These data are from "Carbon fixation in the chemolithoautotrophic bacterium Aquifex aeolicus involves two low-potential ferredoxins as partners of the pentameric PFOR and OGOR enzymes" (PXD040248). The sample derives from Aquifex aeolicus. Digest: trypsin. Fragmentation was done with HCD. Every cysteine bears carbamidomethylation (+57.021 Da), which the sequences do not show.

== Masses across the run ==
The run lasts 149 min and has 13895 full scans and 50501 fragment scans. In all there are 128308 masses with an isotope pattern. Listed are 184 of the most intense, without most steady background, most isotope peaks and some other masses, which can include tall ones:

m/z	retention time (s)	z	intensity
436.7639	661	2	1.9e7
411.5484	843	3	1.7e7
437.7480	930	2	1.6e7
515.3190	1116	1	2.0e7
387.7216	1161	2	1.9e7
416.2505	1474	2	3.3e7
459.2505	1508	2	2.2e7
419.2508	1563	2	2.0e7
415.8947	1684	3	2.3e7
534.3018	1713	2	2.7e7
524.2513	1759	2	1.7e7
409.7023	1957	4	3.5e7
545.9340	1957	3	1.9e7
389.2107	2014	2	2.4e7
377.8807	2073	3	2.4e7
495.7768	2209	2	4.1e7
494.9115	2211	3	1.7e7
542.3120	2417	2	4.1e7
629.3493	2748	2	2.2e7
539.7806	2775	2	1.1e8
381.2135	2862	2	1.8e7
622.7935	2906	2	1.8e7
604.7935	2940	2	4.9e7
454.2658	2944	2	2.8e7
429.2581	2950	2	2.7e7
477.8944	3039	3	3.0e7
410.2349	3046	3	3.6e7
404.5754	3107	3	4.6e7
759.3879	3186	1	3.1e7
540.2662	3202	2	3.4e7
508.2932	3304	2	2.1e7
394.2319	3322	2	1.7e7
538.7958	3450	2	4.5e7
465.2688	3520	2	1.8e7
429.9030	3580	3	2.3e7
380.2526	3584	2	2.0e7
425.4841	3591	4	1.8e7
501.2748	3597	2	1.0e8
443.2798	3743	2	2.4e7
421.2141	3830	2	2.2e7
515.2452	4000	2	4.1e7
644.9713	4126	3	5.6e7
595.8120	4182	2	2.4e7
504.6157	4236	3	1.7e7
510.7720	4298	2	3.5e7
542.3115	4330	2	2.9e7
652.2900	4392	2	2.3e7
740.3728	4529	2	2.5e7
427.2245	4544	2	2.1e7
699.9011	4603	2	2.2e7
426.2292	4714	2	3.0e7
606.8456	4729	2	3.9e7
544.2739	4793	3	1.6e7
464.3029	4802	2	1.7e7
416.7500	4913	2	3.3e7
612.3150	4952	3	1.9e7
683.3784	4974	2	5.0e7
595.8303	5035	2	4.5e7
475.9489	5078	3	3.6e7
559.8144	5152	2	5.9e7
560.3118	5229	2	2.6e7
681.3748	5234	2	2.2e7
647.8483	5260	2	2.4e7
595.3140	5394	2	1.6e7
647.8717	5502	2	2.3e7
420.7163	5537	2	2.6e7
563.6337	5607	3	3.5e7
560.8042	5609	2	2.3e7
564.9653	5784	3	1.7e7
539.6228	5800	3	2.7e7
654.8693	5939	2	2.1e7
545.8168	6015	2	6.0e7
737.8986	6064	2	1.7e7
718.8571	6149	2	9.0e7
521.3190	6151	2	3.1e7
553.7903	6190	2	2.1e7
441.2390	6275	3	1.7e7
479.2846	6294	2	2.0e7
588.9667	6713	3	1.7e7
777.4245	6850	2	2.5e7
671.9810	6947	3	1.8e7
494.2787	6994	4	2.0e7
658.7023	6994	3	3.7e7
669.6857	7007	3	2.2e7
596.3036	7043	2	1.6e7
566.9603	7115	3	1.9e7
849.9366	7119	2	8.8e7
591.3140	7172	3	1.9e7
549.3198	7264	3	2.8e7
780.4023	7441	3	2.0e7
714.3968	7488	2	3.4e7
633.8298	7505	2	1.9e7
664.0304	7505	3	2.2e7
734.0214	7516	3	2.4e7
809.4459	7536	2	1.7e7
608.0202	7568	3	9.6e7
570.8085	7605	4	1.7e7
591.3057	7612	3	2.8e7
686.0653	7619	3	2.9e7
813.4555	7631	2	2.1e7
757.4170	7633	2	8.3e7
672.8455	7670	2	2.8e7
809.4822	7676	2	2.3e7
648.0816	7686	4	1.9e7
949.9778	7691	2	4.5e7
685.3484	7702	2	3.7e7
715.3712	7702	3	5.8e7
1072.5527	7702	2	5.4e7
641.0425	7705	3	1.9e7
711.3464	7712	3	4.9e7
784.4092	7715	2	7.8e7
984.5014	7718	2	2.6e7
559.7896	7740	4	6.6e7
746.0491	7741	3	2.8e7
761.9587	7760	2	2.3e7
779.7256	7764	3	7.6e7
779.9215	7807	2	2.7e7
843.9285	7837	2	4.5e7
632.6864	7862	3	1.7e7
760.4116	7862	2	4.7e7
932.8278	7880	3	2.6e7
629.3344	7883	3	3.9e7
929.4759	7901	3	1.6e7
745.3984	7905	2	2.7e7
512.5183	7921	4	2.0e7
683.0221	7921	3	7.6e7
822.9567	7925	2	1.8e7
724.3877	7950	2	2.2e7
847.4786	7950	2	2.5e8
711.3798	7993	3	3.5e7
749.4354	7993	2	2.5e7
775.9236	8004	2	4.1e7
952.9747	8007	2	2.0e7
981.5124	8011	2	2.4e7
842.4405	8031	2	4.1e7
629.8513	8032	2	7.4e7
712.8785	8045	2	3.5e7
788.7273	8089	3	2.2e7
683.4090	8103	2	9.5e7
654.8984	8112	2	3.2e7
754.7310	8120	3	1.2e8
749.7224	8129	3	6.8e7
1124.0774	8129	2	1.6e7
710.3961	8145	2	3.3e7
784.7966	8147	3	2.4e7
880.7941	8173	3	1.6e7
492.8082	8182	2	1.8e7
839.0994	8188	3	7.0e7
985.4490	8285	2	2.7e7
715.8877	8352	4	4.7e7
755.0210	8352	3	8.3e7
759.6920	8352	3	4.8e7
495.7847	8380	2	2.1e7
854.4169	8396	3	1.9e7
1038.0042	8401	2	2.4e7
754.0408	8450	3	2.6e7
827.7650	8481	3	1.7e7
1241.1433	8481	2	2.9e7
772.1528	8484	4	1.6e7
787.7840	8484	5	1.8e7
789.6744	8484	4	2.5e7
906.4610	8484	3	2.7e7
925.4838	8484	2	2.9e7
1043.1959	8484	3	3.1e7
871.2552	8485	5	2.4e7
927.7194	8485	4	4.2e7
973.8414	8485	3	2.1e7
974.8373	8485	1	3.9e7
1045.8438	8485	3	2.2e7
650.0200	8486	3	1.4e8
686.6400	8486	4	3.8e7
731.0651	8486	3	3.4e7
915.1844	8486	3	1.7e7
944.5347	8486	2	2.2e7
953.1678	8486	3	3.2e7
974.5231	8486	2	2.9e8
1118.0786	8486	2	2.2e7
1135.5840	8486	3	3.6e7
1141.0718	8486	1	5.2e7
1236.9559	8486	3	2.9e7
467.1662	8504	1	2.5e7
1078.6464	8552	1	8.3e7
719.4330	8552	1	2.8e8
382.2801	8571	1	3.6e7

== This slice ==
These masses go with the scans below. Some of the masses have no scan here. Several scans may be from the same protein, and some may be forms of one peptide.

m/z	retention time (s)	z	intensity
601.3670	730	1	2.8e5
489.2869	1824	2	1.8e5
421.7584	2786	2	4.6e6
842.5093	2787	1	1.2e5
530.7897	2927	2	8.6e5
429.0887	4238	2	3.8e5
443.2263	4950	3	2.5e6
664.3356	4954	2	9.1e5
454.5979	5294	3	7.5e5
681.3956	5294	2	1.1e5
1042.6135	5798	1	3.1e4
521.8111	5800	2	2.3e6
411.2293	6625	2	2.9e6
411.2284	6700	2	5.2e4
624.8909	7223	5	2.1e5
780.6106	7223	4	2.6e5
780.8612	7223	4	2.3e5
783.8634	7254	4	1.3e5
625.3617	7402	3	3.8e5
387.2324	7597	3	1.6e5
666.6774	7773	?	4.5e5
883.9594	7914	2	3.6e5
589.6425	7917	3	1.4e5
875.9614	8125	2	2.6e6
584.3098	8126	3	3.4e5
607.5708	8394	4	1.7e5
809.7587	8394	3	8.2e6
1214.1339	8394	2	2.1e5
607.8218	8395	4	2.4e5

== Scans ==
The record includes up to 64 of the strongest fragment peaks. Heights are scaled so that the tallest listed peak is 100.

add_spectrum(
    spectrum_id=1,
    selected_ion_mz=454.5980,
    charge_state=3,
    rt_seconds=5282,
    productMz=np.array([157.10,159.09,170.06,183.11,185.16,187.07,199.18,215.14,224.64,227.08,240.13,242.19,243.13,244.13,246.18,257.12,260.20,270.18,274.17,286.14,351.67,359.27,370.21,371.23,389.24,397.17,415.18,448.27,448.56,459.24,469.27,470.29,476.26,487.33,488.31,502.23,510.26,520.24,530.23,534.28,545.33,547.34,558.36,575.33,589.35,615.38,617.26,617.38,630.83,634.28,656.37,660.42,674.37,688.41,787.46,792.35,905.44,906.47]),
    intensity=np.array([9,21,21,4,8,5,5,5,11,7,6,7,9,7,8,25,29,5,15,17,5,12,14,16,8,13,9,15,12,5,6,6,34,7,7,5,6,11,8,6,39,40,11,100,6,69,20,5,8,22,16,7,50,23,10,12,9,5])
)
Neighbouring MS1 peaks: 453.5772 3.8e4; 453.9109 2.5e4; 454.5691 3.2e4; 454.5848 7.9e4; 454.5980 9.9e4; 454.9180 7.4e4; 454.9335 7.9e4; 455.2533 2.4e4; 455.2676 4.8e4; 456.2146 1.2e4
Assigned peaks:
y2 260.20
y3 389.24
y4 488.31
y5 545.33
y6 674.37
y7 787.46
b4 476.26
b5 575.33
b6 688.41
y2-18 242.19
y3-18 371.23
y4-18 470.29
y6-18 656.37
b4-17 459.24
a4 448.27
a5 547.34
a6 660.42
internal-EGV 286.14
internal-EGVE 415.18
Candidate: YRGVVIEGVEIK
Posterior probability: 0.99
Source protein: Phenylalanine--tRNA ligase beta subunit (pheT, O67620)
Another precursor seems to contribute: DKFENIGAQLVK, charge 3, m/z 454.59; its peaks: b2 244.13, y2 246.18, y3 359.27, y4 487.33, b4 520.24, y5 558.36, y6 615.38, b5 634.28

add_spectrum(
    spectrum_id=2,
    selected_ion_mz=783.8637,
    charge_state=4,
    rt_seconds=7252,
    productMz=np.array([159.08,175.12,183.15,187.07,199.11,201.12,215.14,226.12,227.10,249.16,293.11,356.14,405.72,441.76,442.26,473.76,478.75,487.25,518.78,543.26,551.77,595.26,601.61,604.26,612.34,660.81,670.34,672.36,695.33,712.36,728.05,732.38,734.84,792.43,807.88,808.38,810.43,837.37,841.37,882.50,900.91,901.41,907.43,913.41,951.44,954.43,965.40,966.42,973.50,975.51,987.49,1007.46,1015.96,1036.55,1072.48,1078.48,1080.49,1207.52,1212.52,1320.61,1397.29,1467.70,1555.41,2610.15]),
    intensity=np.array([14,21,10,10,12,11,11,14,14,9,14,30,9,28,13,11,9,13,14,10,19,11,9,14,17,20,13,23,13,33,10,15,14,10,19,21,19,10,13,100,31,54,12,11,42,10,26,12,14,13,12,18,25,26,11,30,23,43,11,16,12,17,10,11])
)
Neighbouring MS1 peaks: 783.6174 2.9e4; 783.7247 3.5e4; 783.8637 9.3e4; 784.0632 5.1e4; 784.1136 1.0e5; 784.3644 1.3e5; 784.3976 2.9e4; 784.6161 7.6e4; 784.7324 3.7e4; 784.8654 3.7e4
Assigned peaks:
y1 175.12
y7 965.40
y8 1078.48
y9 1207.52
y9^2 604.26
y10 1320.61
y10^2 660.81
y11 1467.70
y12^2 807.88
y14^2 900.91
y15^2 951.44
y16^2 1015.96
y17^2 1080.49
y19^2 1212.52
b5 612.34
b7 810.43
b7^2 405.72
b8 973.50
b8^2 487.25
b9^2 551.77
b12^2 695.33
y9-18^2 595.26
y16-17^2 1007.46
b7-18 792.43
b9-17^2 543.26
internal-TG 159.08
internal-GE 187.07
internal-PT 199.11
internal-PE 227.10
internal-YE 293.11
internal-PEE 356.14
y12^2 M+1 808.38
y14^2 M+1 901.41
Candidate: KKPEEPTYEETGEFFIEIE[+14.0157]DEDCKR
Posterior probability: 0.20
Other candidates: KKPEEPTYEETGEFFIEIEDE[+14.0157]DCKR (0.20); KKPEEPTYEETGEFFIEIED[+14.0157]EDCKR (0.20); KKPEEPTYEETGEFFIEIEDED[+14.0157]CKR (0.20)
Localization is not certain.
Source protein: Phenylalanine--tRNA ligase beta subunit (pheT, O67620)

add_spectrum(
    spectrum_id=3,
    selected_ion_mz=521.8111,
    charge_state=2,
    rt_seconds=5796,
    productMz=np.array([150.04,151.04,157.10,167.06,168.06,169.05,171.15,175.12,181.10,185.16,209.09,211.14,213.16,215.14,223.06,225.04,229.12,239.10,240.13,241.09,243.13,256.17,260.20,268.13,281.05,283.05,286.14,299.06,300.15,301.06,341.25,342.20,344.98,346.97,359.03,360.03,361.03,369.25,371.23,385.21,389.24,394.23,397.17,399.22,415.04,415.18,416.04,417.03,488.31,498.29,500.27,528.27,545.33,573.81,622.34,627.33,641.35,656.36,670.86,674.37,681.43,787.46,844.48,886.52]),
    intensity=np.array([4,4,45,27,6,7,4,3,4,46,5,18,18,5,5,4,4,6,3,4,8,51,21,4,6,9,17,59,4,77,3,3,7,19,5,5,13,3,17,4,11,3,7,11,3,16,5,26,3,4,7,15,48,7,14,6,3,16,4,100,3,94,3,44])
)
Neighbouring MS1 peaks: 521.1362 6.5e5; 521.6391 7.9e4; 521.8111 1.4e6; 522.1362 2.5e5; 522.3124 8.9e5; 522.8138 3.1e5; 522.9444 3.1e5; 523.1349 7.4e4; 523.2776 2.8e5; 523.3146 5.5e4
Against scan 1, this peptide measures about 319.16 Da lighter. Shared peaks include scan 1's y2, y3, y4, y5, y6 and y7. Moved by the same mass: scan 1's b4 to 157.10 (b2 here), b5 to 256.17 (b3 here), b6 to 369.25 (b4 here).
Assigned peaks:
y2 260.20
y3 389.24
y4 488.31
y5 545.33
y6 674.37
y7 787.46
y7^2 394.23
y8 886.52
b2 157.10
b3 256.17
b4 369.25
b5 498.29
y3-18 371.23
y6-18 656.36
a4 341.25
internal-VI-28 185.16
internal-VI 213.16
internal-IE-28 215.14
internal-VE 229.12
internal-IE 243.13
internal-EGV-18 268.13
internal-EGV 286.14
internal-IEG 300.15
internal-VIE 342.20
internal-VIEG 399.22
internal-EGVE 415.18
Candidate: GVVIEGVEIK
Posterior probability: 0.99
Source protein: Phenylalanine--tRNA ligase beta subunit (pheT, O67620)

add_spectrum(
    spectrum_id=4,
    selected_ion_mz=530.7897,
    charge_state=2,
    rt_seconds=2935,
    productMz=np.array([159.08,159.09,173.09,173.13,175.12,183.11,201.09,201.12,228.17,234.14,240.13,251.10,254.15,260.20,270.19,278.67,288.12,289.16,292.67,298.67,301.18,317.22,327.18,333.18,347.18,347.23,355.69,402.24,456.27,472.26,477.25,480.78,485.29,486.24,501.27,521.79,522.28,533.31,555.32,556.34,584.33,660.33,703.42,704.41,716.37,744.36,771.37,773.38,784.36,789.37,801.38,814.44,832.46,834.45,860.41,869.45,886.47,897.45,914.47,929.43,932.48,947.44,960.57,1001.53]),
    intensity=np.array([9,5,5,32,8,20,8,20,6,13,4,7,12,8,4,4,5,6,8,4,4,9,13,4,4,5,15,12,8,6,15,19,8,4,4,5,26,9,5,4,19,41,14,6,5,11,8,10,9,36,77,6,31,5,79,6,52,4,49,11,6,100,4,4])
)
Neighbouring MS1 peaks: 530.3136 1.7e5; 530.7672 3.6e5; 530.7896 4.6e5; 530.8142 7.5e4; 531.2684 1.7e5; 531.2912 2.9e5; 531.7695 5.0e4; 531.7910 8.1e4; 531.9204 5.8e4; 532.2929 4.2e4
Assigned peaks:
y2 260.20
y3 317.22
y4 477.25
b2 270.19
b3 456.27
b4 584.33
b4^2 292.67
b5 744.36
b6 801.38
b7 914.47
b6-17 784.36
a4 556.34
a5 716.37
a6 773.38
a7 886.47
p-18^2 521.79
p-17^2 522.28
Imm-W 159.09
Candidate: RLWQCGIK
Posterior probability: 0.99
Source protein: Phenylalanine--tRNA ligase beta subunit (pheT, O67620)
Another precursor seems to contribute: ISAEEELNR, charge 2, m/z 530.77; its peaks: y1 175.12, b2 201.12, y2 289.16, y3 402.24, y5 660.33, y6 789.37, y7 860.41, y8 947.44

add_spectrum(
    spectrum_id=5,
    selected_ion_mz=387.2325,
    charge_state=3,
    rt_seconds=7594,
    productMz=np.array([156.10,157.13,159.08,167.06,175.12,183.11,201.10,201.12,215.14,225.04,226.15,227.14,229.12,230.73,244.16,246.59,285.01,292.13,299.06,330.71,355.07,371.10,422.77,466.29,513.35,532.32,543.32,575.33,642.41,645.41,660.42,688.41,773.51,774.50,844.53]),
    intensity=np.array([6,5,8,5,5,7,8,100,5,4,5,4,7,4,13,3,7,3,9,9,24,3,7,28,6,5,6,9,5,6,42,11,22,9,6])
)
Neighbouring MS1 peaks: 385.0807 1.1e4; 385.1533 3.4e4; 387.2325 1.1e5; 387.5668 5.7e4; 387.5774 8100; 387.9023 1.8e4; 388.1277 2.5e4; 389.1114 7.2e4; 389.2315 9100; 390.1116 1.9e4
Assigned peaks:
y2 244.16
y4 513.35
y5 660.42
y5^2 330.71
y6 773.51
y7 844.53
y7^2 422.77
y8^2 466.29
b2 229.12
y2-18 226.15
y2-17 227.14
a2 201.12
internal-SA 159.08
Candidate: DLSAIFRLPK
Posterior probability: 0.99
Source protein: Phenylalanine--tRNA ligase beta subunit (pheT, O67620)

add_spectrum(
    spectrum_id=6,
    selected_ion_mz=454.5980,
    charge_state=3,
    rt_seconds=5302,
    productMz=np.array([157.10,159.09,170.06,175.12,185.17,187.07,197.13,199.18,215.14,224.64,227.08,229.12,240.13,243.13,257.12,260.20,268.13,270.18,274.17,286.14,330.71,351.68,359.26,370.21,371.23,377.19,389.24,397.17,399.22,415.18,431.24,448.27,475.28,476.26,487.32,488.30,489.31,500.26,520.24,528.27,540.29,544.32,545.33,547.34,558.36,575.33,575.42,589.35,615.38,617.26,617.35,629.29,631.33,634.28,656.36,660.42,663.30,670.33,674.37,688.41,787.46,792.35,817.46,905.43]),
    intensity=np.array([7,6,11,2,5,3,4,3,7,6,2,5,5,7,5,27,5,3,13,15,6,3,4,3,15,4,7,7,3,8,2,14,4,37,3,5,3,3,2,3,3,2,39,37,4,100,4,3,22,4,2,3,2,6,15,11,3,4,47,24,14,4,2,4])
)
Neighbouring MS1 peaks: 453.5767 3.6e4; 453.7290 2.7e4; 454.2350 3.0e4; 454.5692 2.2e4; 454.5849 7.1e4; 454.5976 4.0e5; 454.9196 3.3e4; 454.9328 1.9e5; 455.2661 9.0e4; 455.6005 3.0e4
Same precursor as scan 1 and at about the same time. Recurring here: that scan's b5, b6, y2, y3, y4, y5, y6 and y7.
Assigned peaks:
y2 260.20
y3 389.24
y4 488.30
y5 545.33
y6 674.37
y7 787.46
b3 377.19
b4 476.26
b5 575.33
b6 688.41
b7 817.46
y3-18 371.23
y6-18 656.36
a4 448.27
a5 547.34
a6 660.42
internal-GV 157.10
internal-EG 187.07
internal-IE-28 215.14
internal-VE 229.12
internal-IE 243.13
internal-EGV-18 268.13
internal-EGV 286.14
internal-VIEG 399.22
internal-EGVE 415.18
Candidate: YRGVVIEGVEIK
Posterior probability: 0.99
Source protein: Phenylalanine--tRNA ligase beta subunit (pheT, O67620)
Another precursor seems to contribute: DKFENIGAQLVK, charge 3, m/z 454.59; its peaks: y3 359.26, y4 487.32, b4 520.24, y5 558.36, y6 615.38, b5 634.28

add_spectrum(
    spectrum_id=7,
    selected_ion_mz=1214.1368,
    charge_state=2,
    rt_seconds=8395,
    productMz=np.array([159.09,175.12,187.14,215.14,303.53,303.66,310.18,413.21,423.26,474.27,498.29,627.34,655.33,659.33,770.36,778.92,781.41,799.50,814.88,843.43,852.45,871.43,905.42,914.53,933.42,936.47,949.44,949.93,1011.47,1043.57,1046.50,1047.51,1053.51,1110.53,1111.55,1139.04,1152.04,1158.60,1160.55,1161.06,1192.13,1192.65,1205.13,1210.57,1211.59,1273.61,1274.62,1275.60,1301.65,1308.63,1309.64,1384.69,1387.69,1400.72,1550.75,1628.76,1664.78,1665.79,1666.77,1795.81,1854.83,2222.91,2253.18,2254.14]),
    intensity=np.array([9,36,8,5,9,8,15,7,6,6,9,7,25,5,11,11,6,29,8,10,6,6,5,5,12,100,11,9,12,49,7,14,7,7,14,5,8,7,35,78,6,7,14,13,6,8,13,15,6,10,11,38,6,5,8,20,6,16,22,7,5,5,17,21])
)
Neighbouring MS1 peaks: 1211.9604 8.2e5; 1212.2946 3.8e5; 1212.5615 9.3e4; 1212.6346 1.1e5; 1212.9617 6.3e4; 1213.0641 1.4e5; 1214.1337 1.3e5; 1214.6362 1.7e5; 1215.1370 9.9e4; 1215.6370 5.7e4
Assigned peaks:
y1 175.12
y4 474.27
y7 799.50
y8 914.53
y9 1043.57
y10 1158.60
y12 1400.72
y13^2 778.92
y14^2 843.43
y16^2 936.47
b8 871.43
b12 1384.69
b14 1628.76
b14^2 814.88
b20 2253.18
y11-18^2 627.34
p-18^2 1205.13
internal-IT-28 187.14
internal-IT 215.14
Candidate: IITLDGEERELDEDILVIADR
Posterior probability: 0.99
Source protein: Phenylalanine--tRNA ligase beta subunit (pheT, O67620)

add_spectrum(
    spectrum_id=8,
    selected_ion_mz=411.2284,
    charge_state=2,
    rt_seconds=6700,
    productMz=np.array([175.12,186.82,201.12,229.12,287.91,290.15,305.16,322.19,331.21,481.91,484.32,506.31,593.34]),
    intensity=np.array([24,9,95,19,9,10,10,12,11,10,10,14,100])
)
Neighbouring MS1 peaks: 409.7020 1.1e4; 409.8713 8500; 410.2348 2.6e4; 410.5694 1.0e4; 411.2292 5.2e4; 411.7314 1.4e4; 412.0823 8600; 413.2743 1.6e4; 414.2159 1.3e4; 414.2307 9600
Relative to scan 5, the neutral mass is about 338.23 Da lighter. The peaks in common include that scan's b2. Moved by the same mass: scan 5's y4 to 175.12 (y1 here), y5 to 322.19 (y2 here), y7 to 506.31 (y4 here).
Assigned peaks:
y1 175.12
y2 322.19
y4 506.31
y5 593.34
b2 229.12
y2-17 305.16
a2 201.12
Candidate: DLSAIFR
Posterior probability: 0.98
Source protein: Phenylalanine--tRNA ligase beta subunit (pheT, O67620)

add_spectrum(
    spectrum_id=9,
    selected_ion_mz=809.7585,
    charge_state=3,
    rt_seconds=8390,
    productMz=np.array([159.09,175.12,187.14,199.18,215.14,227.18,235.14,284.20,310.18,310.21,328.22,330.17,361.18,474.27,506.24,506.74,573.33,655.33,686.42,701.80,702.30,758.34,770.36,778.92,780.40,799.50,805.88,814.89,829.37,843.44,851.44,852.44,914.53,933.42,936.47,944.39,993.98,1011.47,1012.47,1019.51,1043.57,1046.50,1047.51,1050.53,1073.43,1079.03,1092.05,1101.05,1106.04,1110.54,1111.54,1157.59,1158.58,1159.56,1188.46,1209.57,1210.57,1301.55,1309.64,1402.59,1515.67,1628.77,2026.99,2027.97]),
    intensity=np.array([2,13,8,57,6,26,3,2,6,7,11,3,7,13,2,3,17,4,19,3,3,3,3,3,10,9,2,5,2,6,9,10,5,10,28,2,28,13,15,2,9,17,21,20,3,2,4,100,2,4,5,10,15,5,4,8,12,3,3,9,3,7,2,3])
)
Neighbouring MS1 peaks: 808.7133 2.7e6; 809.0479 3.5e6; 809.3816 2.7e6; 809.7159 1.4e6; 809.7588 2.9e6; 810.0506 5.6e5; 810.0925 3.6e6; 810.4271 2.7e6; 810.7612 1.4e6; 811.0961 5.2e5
Same neutral mass as scan 7, at another charge and at about the same time. Recurring here: scan 7's y1, y4, y7, y8, y9, y13^2, y14^2 and y16^2.
Assigned peaks:
y1 175.12
y3 361.18
y4 474.27
y5 573.33
y6 686.42
y7 799.50
y8 914.53
y9 1043.57
y13^2 778.92
y14^2 843.44
y16^2 936.47
y17^2 993.98
y18^2 1050.53
y19^2 1101.05
y20^2 1157.59
b2 227.18
b3 328.22
b14 1628.77
b14^2 814.89
y19-18^2 1092.05
b3-18 310.21
b14-18^2 805.88
a2 199.18
internal-IT-28 187.14
internal-IT 215.14
internal-VIA 284.20
internal-TLD 330.17
Candidate: IITLDGEERELDEDILVIADR
Posterior probability: 0.99
Source protein: Phenylalanine--tRNA ligase beta subunit (pheT, O67620)

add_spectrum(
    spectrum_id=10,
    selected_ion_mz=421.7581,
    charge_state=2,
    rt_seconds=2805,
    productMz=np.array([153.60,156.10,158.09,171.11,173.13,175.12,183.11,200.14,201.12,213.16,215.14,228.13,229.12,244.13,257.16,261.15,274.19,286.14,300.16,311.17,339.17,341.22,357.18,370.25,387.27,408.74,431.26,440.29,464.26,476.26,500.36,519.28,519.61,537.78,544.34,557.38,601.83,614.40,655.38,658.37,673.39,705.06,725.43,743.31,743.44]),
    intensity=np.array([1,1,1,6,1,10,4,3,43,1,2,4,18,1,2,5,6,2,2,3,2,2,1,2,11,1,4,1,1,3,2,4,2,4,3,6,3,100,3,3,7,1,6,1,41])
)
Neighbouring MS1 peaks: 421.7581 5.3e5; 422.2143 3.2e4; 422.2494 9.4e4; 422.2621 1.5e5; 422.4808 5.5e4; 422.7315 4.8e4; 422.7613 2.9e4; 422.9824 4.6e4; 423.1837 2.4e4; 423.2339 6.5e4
Assigned peaks:
y1 175.12
y2 274.19
y3 387.27
y4 500.36
y5 557.38
y6 614.40
y7 743.44
b2 229.12
b3 286.14
y1-17 158.09
y2-17 257.16
y3-17 370.25
y7-18 725.43
a2 201.12
internal-IV 213.16
internal-GGI 228.13
internal-GGII 341.22
internal-EGGI 357.18
Candidate: VEGGIIVR
Posterior probability: 0.99
Source protein: Phenylalanine--tRNA ligase beta subunit (pheT, O67620)
Another precursor seems to contribute: AVELGINK, charge 2, m/z 422.25; its peaks: b2 171.11, y2 261.15, b3 300.16, y4 431.26, y5 544.34, y6 673.39

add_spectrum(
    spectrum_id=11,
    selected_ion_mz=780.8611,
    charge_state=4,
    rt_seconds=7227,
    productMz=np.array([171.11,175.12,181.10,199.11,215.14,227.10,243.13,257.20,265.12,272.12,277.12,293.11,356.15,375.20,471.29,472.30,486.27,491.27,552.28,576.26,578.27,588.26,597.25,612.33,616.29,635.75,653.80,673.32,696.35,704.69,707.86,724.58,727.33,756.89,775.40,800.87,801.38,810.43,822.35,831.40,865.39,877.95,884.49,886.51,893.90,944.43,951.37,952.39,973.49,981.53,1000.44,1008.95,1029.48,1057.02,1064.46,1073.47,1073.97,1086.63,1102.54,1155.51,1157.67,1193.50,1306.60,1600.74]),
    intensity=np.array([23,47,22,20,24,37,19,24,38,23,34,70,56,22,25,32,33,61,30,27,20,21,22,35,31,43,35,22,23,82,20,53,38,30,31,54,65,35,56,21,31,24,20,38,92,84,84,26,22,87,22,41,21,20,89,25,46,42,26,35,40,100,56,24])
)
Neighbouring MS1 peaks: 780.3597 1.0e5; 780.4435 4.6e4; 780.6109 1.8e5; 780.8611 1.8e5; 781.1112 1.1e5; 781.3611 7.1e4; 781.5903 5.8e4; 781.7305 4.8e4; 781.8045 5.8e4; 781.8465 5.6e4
Assigned peaks:
y1 175.12
y4 578.27
y6 822.35
y7 951.37
y8 1064.46
y9 1193.50
y9^2 597.25
y10 1306.60
y10^2 653.80
y11^2 727.33
y12 1600.74
y12^2 800.87
y13^2 865.39
y14^2 893.90
y15^2 944.43
y16^2 1008.95
y17^2 1073.47
b2 257.20
b5 612.33
b7 810.43
b8 973.49
b9 1102.54
b10^2 616.29
y16-17^2 1000.44
internal-PT-28 171.11
internal-PT-18 181.10
internal-PT 199.11
internal-IE-28 215.14
internal-PE 227.10
internal-IE 243.13
internal-TY 265.12
internal-EF 277.12
internal-YE 293.11
internal-PEE 356.15
y12^2 M+1 801.38
y17^2 M+1 1073.97
Candidate: KKPEEPTYEETGEFFIEIEDEDCKR isolated at M+2
Posterior probability: 0.99
Source protein: Phenylalanine--tRNA ligase beta subunit (pheT, O67620)

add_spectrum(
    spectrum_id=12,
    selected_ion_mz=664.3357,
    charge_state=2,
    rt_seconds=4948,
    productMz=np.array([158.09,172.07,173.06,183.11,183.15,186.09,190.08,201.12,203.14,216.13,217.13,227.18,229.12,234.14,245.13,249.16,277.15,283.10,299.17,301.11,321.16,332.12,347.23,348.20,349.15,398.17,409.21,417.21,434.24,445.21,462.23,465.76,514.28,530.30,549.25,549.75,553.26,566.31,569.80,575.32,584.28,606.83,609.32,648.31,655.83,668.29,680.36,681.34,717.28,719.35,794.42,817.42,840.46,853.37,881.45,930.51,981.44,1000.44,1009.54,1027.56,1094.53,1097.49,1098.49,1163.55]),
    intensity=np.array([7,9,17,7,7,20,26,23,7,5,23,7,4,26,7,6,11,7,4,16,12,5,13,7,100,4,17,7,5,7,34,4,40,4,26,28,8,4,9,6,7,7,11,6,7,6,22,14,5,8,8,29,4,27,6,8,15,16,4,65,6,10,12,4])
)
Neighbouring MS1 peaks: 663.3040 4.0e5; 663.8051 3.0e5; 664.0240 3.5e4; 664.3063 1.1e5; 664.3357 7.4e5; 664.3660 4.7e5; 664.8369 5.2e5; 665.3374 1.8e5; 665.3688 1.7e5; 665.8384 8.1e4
Assigned peaks:
y2 234.14
y3 347.23
y5 609.32
y6 680.36
y7 817.42
y7^2 409.21
y8 930.51
y8^2 465.76
y9 1027.56
y9^2 514.28
y11^2 606.83
b2 173.06
b3 301.11
b4 398.17
b6 648.31
b7 719.35
b9 981.44
b10 1094.53
y2-18 216.13
y9-18 1009.54
y10-17^2 569.80
b3-18 283.10
b11-18 1163.55
internal-PLHAF 566.31
Candidate: DGQPLHAFDLSK
Posterior probability: 0.99
Source protein: Phenylalanine--tRNA ligase beta subunit (pheT, O67620)
Another precursor seems to contribute: EVPFGQDGDFSK, charge 2, m/z 663.30; its peaks: b2 229.12, y5 553.26, y6 668.29, y8 853.37, y9 1000.44, y10 1097.49

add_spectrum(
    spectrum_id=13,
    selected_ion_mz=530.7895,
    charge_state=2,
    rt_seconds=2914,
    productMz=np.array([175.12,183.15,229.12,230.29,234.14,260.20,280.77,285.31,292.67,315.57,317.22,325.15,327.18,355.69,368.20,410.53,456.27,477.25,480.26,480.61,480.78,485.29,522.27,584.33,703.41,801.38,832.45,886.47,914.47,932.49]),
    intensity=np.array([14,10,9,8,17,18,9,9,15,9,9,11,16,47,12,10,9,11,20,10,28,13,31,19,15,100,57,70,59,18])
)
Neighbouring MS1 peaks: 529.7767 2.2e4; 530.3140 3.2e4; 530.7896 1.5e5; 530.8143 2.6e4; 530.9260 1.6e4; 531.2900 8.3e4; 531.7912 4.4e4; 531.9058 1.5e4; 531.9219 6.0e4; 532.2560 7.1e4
The same precursor as scan 4 and at about the same time. Shared peaks include that scan's b3, b4, b4^2, b6, b7, y2, y3 and y4.
Assigned peaks:
y2 260.20
y3 317.22
y4 477.25
b3 456.27
b4 584.33
b4^2 292.67
b6 801.38
b7 914.47
a7 886.47
p-17^2 522.27
Candidate: RLWQCGIK
Posterior probability: 0.99
Source protein: Phenylalanine--tRNA ligase beta subunit (pheT, O67620)

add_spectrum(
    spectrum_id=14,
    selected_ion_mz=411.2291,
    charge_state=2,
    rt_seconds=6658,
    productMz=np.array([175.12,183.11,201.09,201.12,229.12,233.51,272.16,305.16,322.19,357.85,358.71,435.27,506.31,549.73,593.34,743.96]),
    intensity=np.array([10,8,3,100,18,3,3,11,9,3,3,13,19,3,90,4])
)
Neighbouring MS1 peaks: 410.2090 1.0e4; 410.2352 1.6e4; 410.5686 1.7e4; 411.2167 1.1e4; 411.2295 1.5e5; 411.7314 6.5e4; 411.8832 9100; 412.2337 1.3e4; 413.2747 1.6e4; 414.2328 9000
Same precursor as scan 8. Recurring here: scan 8's b2, y1, y2, y4 and y5.
Assigned peaks:
y1 175.12
y2 322.19
y3 435.27
y4 506.31
y5 593.34
b2 229.12
y2-17 305.16
a2 201.12
internal-LSA 272.16
Candidate: DLSAIFR
Posterior probability: 0.99
Source protein: Phenylalanine--tRNA ligase beta subunit (pheT, O67620)

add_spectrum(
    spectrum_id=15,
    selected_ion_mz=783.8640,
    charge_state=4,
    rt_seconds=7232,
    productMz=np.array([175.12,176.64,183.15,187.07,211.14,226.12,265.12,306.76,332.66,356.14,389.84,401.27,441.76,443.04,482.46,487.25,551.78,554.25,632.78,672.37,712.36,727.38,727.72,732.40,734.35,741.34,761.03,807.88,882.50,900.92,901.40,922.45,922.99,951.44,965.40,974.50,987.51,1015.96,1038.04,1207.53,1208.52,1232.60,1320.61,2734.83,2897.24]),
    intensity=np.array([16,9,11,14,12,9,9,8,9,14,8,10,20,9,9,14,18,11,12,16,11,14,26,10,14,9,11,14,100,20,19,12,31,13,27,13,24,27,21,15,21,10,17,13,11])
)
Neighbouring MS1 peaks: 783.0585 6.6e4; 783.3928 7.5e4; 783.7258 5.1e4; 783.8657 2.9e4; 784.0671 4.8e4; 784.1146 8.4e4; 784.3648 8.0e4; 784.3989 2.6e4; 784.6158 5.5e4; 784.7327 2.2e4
Assigned peaks:
y1 175.12
y7 965.40
y9 1207.53
y10 1320.61
y11^2 734.35
y12^2 807.88
y14^2 900.92
y15^2 951.44
y16^2 1015.96
b8^2 487.25
b9^2 551.78
internal-PEEPT 554.25
Candidate: KKPEEPTYEETGEFFIEIE[+14.0157]DEDCKR
Posterior probability: 0.10
Other candidates: KKPEEPTYEETGEFFIEIEDE[+14.0157]DCKR (0.10); KKPEEPTYEETGEFFIEIED[+14.0157]EDCKR (0.10); KKPEEPTYEETGEFFIEIEDED[+14.0157]CKR (0.10)
Localization is not certain.
Source protein: Phenylalanine--tRNA ligase beta subunit (pheT, O67620), if the peptide is right

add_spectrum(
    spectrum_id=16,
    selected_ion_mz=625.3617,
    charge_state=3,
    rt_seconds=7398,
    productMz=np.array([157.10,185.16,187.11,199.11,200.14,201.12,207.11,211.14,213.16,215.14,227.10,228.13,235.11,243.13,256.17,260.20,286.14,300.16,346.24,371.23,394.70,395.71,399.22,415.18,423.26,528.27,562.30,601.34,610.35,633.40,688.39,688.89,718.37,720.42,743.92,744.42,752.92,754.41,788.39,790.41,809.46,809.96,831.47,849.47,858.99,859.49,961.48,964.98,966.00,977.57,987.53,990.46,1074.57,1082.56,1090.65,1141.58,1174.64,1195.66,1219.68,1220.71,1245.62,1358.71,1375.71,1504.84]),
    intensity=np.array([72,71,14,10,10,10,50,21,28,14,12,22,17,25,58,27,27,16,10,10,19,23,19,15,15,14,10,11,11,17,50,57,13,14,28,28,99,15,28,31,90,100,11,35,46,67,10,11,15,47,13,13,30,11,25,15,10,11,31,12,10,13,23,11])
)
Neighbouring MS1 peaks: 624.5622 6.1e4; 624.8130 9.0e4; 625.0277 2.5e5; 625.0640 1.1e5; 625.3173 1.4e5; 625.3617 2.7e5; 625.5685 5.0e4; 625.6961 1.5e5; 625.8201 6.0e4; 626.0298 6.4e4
Assigned peaks:
y2 260.20
y3 423.26
y5 633.40
y6 720.42
y7 849.47
y8 977.57
y9 1090.65
y10 1219.68
y10^2 610.35
y12^2 688.39
y13 1504.84
y13^2 752.92
y14^2 809.46
y15^2 858.99
b2 157.10
b3 256.17
y7-18 831.47
y10-18^2 601.34
y13-18^2 743.92
internal-VI-28 185.16
internal-PL 211.14
internal-VI 213.16
internal-IE-28 215.14
internal-IE 243.13
internal-EGV 286.14
internal-IEG 300.16
internal-EIK 371.23
internal-VIEG 399.22
internal-EGVE 415.18
y12^2 M+1 688.89
y13-18^2 M+1 744.42
y14^2 M+1 809.96
y15^2 M+1 859.49
Candidate: GVVIEGVEIKESPLYIK isolated at M+1
Posterior probability: 0.99
Source protein: Phenylalanine--tRNA ligase beta subunit (pheT, O67620)

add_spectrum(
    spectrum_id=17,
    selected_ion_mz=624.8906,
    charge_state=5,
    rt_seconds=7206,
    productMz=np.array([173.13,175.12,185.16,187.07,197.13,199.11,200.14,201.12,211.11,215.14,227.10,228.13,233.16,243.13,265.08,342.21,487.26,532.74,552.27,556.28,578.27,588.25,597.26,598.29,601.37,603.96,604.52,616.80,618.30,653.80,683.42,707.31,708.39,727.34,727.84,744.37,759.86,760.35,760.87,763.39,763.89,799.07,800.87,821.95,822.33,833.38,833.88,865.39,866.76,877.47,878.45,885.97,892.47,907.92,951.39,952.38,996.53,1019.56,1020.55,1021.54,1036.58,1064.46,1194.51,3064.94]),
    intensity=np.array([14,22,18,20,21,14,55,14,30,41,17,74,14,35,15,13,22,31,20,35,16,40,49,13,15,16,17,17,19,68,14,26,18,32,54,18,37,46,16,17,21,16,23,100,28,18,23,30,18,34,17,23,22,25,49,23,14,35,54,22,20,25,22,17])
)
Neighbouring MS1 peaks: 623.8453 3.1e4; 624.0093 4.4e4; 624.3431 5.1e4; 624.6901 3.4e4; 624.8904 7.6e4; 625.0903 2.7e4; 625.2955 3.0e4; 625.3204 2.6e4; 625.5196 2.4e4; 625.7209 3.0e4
Assigned peaks:
y1 175.12
y4 578.27
y5 707.31
y6 822.33
y7 951.39
y8 1064.46
y8^2 532.74
y9^2 597.26
y10^2 653.80
y11^2 727.34
y12^2 800.87
y13^2 865.39
b8^2 487.26
b13^2 759.86
b14^2 833.38
y9-18^2 588.25
y11^2 M+1 727.84
b14^2 M+1 833.88
Candidate: KKPEEPTYEETGEFFIEIEDEDCKR isolated at M+2
Posterior probability: 0.99
Source protein: Phenylalanine--tRNA ligase beta subunit (pheT, O67620)

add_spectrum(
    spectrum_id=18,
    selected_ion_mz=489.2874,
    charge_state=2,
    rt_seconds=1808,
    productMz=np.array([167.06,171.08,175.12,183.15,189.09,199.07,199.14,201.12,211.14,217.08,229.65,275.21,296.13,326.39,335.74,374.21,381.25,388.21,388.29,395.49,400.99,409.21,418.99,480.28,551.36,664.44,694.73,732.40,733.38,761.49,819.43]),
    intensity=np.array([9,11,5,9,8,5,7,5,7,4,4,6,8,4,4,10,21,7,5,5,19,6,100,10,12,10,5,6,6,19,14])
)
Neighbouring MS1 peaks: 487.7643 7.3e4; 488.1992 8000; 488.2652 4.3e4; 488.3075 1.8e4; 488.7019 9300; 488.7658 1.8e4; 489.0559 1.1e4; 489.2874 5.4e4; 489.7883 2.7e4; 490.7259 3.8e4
Assigned peaks:
y2 275.21
y3 388.29
y4 551.36
y5 664.44
y6 761.49
y6^2 381.25
b2 217.08
b2-18 199.07
b3-18 296.13
b4-18 409.21
a2 189.09
p-18^2 480.28
internal-PLY 374.21
Candidate: ESPLYIKK
Posterior probability: 0.99
Source protein: Phenylalanine--tRNA ligase beta subunit (pheT, O67620)

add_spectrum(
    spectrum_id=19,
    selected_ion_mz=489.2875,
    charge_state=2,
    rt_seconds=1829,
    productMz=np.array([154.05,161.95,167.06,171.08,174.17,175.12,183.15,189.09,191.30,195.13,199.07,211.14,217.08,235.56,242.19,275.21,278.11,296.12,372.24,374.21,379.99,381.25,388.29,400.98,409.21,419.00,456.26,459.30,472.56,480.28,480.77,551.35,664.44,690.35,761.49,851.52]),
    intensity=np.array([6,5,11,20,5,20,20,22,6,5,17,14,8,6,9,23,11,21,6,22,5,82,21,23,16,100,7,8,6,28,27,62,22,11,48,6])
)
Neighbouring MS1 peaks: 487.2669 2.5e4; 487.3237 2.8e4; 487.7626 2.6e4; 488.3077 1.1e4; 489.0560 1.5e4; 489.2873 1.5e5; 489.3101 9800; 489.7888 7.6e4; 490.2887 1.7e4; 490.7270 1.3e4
The same precursor as scan 18 and at about the same time. Shared peaks include scan 18's b2, y2, y3, y4, y5, y6 and y6^2.
Assigned peaks:
y2 275.21
y3 388.29
y4 551.35
y5 664.44
y6 761.49
y6^2 381.25
b2 217.08
b2-18 199.07
b3-18 296.12
b4-18 409.21
a2 189.09
p-18^2 480.28
p-17^2 480.77
internal-PL-28 183.15
internal-PL 211.14
internal-IK 242.19
internal-PLY 374.21
Candidate: ESPLYIKK
Posterior probability: 0.99
Source protein: Phenylalanine--tRNA ligase beta subunit (pheT, O67620)

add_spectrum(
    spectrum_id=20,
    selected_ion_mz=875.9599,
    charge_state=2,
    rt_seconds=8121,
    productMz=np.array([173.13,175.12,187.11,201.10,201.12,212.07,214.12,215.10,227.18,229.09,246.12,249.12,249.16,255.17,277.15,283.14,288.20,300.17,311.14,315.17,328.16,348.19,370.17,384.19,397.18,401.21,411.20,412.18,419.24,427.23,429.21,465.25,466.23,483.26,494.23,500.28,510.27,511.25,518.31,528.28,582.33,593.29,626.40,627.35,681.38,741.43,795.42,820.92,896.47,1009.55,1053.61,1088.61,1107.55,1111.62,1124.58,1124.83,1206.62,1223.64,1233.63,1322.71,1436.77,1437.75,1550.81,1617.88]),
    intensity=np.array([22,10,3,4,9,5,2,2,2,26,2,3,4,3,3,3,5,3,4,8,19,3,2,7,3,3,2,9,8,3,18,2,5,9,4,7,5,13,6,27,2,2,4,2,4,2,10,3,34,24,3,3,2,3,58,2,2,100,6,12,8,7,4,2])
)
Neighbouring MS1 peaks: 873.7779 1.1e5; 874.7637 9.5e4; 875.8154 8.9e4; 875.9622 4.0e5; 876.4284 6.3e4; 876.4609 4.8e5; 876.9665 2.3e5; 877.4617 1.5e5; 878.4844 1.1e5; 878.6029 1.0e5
Assigned peaks:
y1 175.12
y2 288.20
y3 419.24
y4 518.31
y5 681.38
y6 795.42
y7 896.47
y8 1009.55
y9 1124.58
y10 1223.64
y11 1322.71
y12 1436.77
y13 1550.81
b2 201.12
b3 315.17
b4 429.21
b5 528.28
b6 627.35
y9-17 1107.55
y10-17 1206.62
b4-18 411.20
b4-17 412.18
b5-18 510.27
b5-17 511.25
a2 173.13
a4 401.21
a5 500.28
internal-VD-28 187.11
internal-NN-28 201.10
internal-NV 214.12
internal-VD 215.10
internal-NN 229.09
internal-NNV 328.16
internal-NNVV 427.23
Candidate: SINNVVDITNYVMLR
Posterior probability: 0.99
Source protein: Phenylalanine--tRNA ligase beta subunit (pheT, O67620)

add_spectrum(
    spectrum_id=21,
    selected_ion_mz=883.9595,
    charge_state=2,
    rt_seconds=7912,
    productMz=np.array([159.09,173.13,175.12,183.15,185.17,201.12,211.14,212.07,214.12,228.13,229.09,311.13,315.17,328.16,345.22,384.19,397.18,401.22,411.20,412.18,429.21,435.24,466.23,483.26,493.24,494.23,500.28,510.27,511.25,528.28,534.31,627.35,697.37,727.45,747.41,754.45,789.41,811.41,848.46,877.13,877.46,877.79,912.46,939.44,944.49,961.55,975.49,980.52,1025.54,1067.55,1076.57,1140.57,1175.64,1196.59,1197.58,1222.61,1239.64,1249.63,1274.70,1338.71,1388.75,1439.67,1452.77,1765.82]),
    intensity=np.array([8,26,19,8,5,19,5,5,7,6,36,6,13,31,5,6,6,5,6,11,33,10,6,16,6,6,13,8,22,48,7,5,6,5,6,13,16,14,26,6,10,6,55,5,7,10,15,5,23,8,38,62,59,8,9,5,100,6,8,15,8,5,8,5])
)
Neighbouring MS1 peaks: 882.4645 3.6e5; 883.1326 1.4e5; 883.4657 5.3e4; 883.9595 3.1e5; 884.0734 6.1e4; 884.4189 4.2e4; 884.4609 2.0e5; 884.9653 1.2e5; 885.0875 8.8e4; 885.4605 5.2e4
Relative to scan 20, the neutral mass is about 16.00 Da heavier. The peaks in common include that scan's b2, b3, b4, b5, b6 and y1. Shifted by that mass: scan 20's y3 to 435.24, y4 to 534.31, y5 to 697.37, y6 to 811.41, y7 to 912.46.
Assigned peaks:
y1 175.12
y3 435.24
y4 534.31
y5 697.37
y6 811.41
y7 912.46
y8 1025.54
y9 1140.57
y10 1239.64
y11 1338.71
b2 201.12
b3 315.17
b4 429.21
b5 528.28
b6 627.35
y6-64 747.41
y7-64 848.46
y8-64 961.55
y9-64 1076.57
y10-64 1175.64
y10-17 1222.61
y11-64 1274.70
y12-64 1388.75
b4-18 411.20
b4-17 412.18
b5-18 510.27
b5-17 511.25
a2 173.13
a4 401.22
a5 500.28
internal-NV 214.12
internal-IN 228.13
internal-NN 229.09
internal-NNV 328.16
Candidate: SINNVVDITNYVM[+15.9949]LR
Posterior probability: 0.99
Source protein: Phenylalanine--tRNA ligase beta subunit (pheT, O67620)

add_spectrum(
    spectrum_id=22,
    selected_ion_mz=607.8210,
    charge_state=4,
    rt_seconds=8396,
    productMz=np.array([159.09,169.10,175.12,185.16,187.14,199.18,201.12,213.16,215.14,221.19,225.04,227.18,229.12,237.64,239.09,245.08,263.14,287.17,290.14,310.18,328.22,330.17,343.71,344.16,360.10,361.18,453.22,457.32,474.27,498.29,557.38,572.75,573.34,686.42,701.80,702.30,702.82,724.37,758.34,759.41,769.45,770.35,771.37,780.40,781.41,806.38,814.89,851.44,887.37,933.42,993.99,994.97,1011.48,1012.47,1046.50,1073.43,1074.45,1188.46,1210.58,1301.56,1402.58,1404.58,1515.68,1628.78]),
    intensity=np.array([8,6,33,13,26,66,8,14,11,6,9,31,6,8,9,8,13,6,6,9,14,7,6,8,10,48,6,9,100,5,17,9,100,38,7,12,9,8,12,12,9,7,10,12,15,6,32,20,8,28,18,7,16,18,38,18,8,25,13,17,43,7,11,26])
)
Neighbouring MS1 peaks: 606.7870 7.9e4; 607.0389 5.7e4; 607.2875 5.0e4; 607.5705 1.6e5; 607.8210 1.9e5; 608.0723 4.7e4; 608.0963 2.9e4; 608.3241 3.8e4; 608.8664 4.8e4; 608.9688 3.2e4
Assigned peaks:
y1 175.12
y2 290.14
y3 361.18
y4 474.27
y4^2 237.64
y5 573.34
y5^2 287.17
y6 686.42
y6^2 343.71
y17^2 993.99
b2 227.18
b3 328.22
b14 1628.78
b14^2 814.89
y3-17 344.16
b14-17^2 806.38
a2 199.18
internal-LV-28 185.16
internal-IT-28 187.14
internal-LD-28 201.12
internal-LV 213.16
internal-IT 215.14
internal-LD 229.12
internal-DE 245.08
internal-TLD 330.17
internal-DED 360.10
Candidate: IITLDGEERELDEDILVIADR isolated at M+1
Posterior probability: 0.99
Source protein: Phenylalanine--tRNA ligase beta subunit (pheT, O67620)

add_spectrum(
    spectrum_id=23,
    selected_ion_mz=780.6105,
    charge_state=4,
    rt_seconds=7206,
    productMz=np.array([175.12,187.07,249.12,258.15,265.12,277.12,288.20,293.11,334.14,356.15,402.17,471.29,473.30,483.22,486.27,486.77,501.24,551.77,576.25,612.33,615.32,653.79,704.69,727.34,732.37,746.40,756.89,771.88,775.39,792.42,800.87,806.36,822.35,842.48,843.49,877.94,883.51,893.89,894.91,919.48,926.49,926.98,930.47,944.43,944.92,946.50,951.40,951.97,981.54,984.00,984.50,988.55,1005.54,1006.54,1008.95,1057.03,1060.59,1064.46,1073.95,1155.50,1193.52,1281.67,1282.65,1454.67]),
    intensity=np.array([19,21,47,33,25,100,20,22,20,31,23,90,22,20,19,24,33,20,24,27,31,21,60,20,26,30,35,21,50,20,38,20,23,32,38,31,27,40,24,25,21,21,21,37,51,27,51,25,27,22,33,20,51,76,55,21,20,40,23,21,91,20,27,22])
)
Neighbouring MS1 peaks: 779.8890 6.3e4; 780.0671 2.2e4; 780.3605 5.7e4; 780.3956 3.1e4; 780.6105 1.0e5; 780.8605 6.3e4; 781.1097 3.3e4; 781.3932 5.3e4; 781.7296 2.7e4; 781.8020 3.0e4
Assigned peaks:
y1 175.12
y6 822.35
y7 951.40
y8 1064.46
y9 1193.52
y10^2 653.79
y11^2 727.34
y12^2 800.87
y14^2 893.89
y15^2 944.43
y16^2 1008.95
b5 612.33
b9^2 551.77
b7-18 792.42
internal-GEF 334.14
internal-PEE 356.15
y15^2 M+1 944.92
Candidate: KKPEEPTYEETGEFFIEIEDEDCKR isolated at M+1
Posterior probability: 0.99
Source protein: Phenylalanine--tRNA ligase beta subunit (pheT, O67620)

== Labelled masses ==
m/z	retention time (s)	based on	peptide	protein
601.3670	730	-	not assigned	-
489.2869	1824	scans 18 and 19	ESPLYIKK	pheT
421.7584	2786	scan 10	VEGGIIVR	pheT
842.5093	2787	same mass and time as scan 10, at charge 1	VEGGIIVR	pheT
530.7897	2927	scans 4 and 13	RLWQCGIK	pheT
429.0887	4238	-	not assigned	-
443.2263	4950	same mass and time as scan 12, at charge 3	DGQPLHAFDLSK	pheT
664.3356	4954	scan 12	DGQPLHAFDLSK	pheT
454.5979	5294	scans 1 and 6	YRGVVIEGVEIK	pheT
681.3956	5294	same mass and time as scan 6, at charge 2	YRGVVIEGVEIK	pheT
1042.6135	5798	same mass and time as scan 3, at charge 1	GVVIEGVEIK	pheT
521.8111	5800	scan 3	GVVIEGVEIK	pheT
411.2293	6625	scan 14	DLSAIFR	pheT
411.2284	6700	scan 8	DLSAIFR	pheT
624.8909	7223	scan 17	KKPEEPTYEETGEFFIEIEDEDCKR isolated at M+2	pheT
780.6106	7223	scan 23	KKPEEPTYEETGEFFIEIEDEDCKR isolated at M+1	pheT
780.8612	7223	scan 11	KKPEEPTYEETGEFFIEIEDEDCKR isolated at M+2	pheT
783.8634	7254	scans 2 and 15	KKPEEPTYEETGEFFIEIE[+14.0157]DEDCKR (site uncertain)	pheT
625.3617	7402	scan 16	GVVIEGVEIKESPLYIK isolated at M+1	pheT
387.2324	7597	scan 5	DLSAIFRLPK	pheT
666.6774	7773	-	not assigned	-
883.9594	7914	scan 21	SINNVVDITNYVM[+15.9949]LR	pheT
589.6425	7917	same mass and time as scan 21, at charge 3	SINNVVDITNYVM[+15.9949]LR	pheT
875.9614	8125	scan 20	SINNVVDITNYVMLR	pheT
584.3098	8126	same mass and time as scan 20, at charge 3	SINNVVDITNYVMLR	pheT
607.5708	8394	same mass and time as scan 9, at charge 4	IITLDGEERELDEDILVIADR	pheT
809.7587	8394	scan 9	IITLDGEERELDEDILVIADR	pheT
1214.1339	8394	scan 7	IITLDGEERELDEDILVIADR	pheT
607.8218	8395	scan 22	IITLDGEERELDEDILVIADR isolated at M+1	pheT

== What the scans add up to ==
- Scans 1, 2, 3, 4, 5, 6, 7, 8, 9, 10, 11, 12, 13, 14, 16, 17, 18, 19, 20, 21, 22 and 23: 12 peptides of Phenylalanine--tRNA ligase beta subunit (pheT, O67620). These scans cover residues 177-274 and 282-302 of its 775 residues. Scan 15 may belong here too.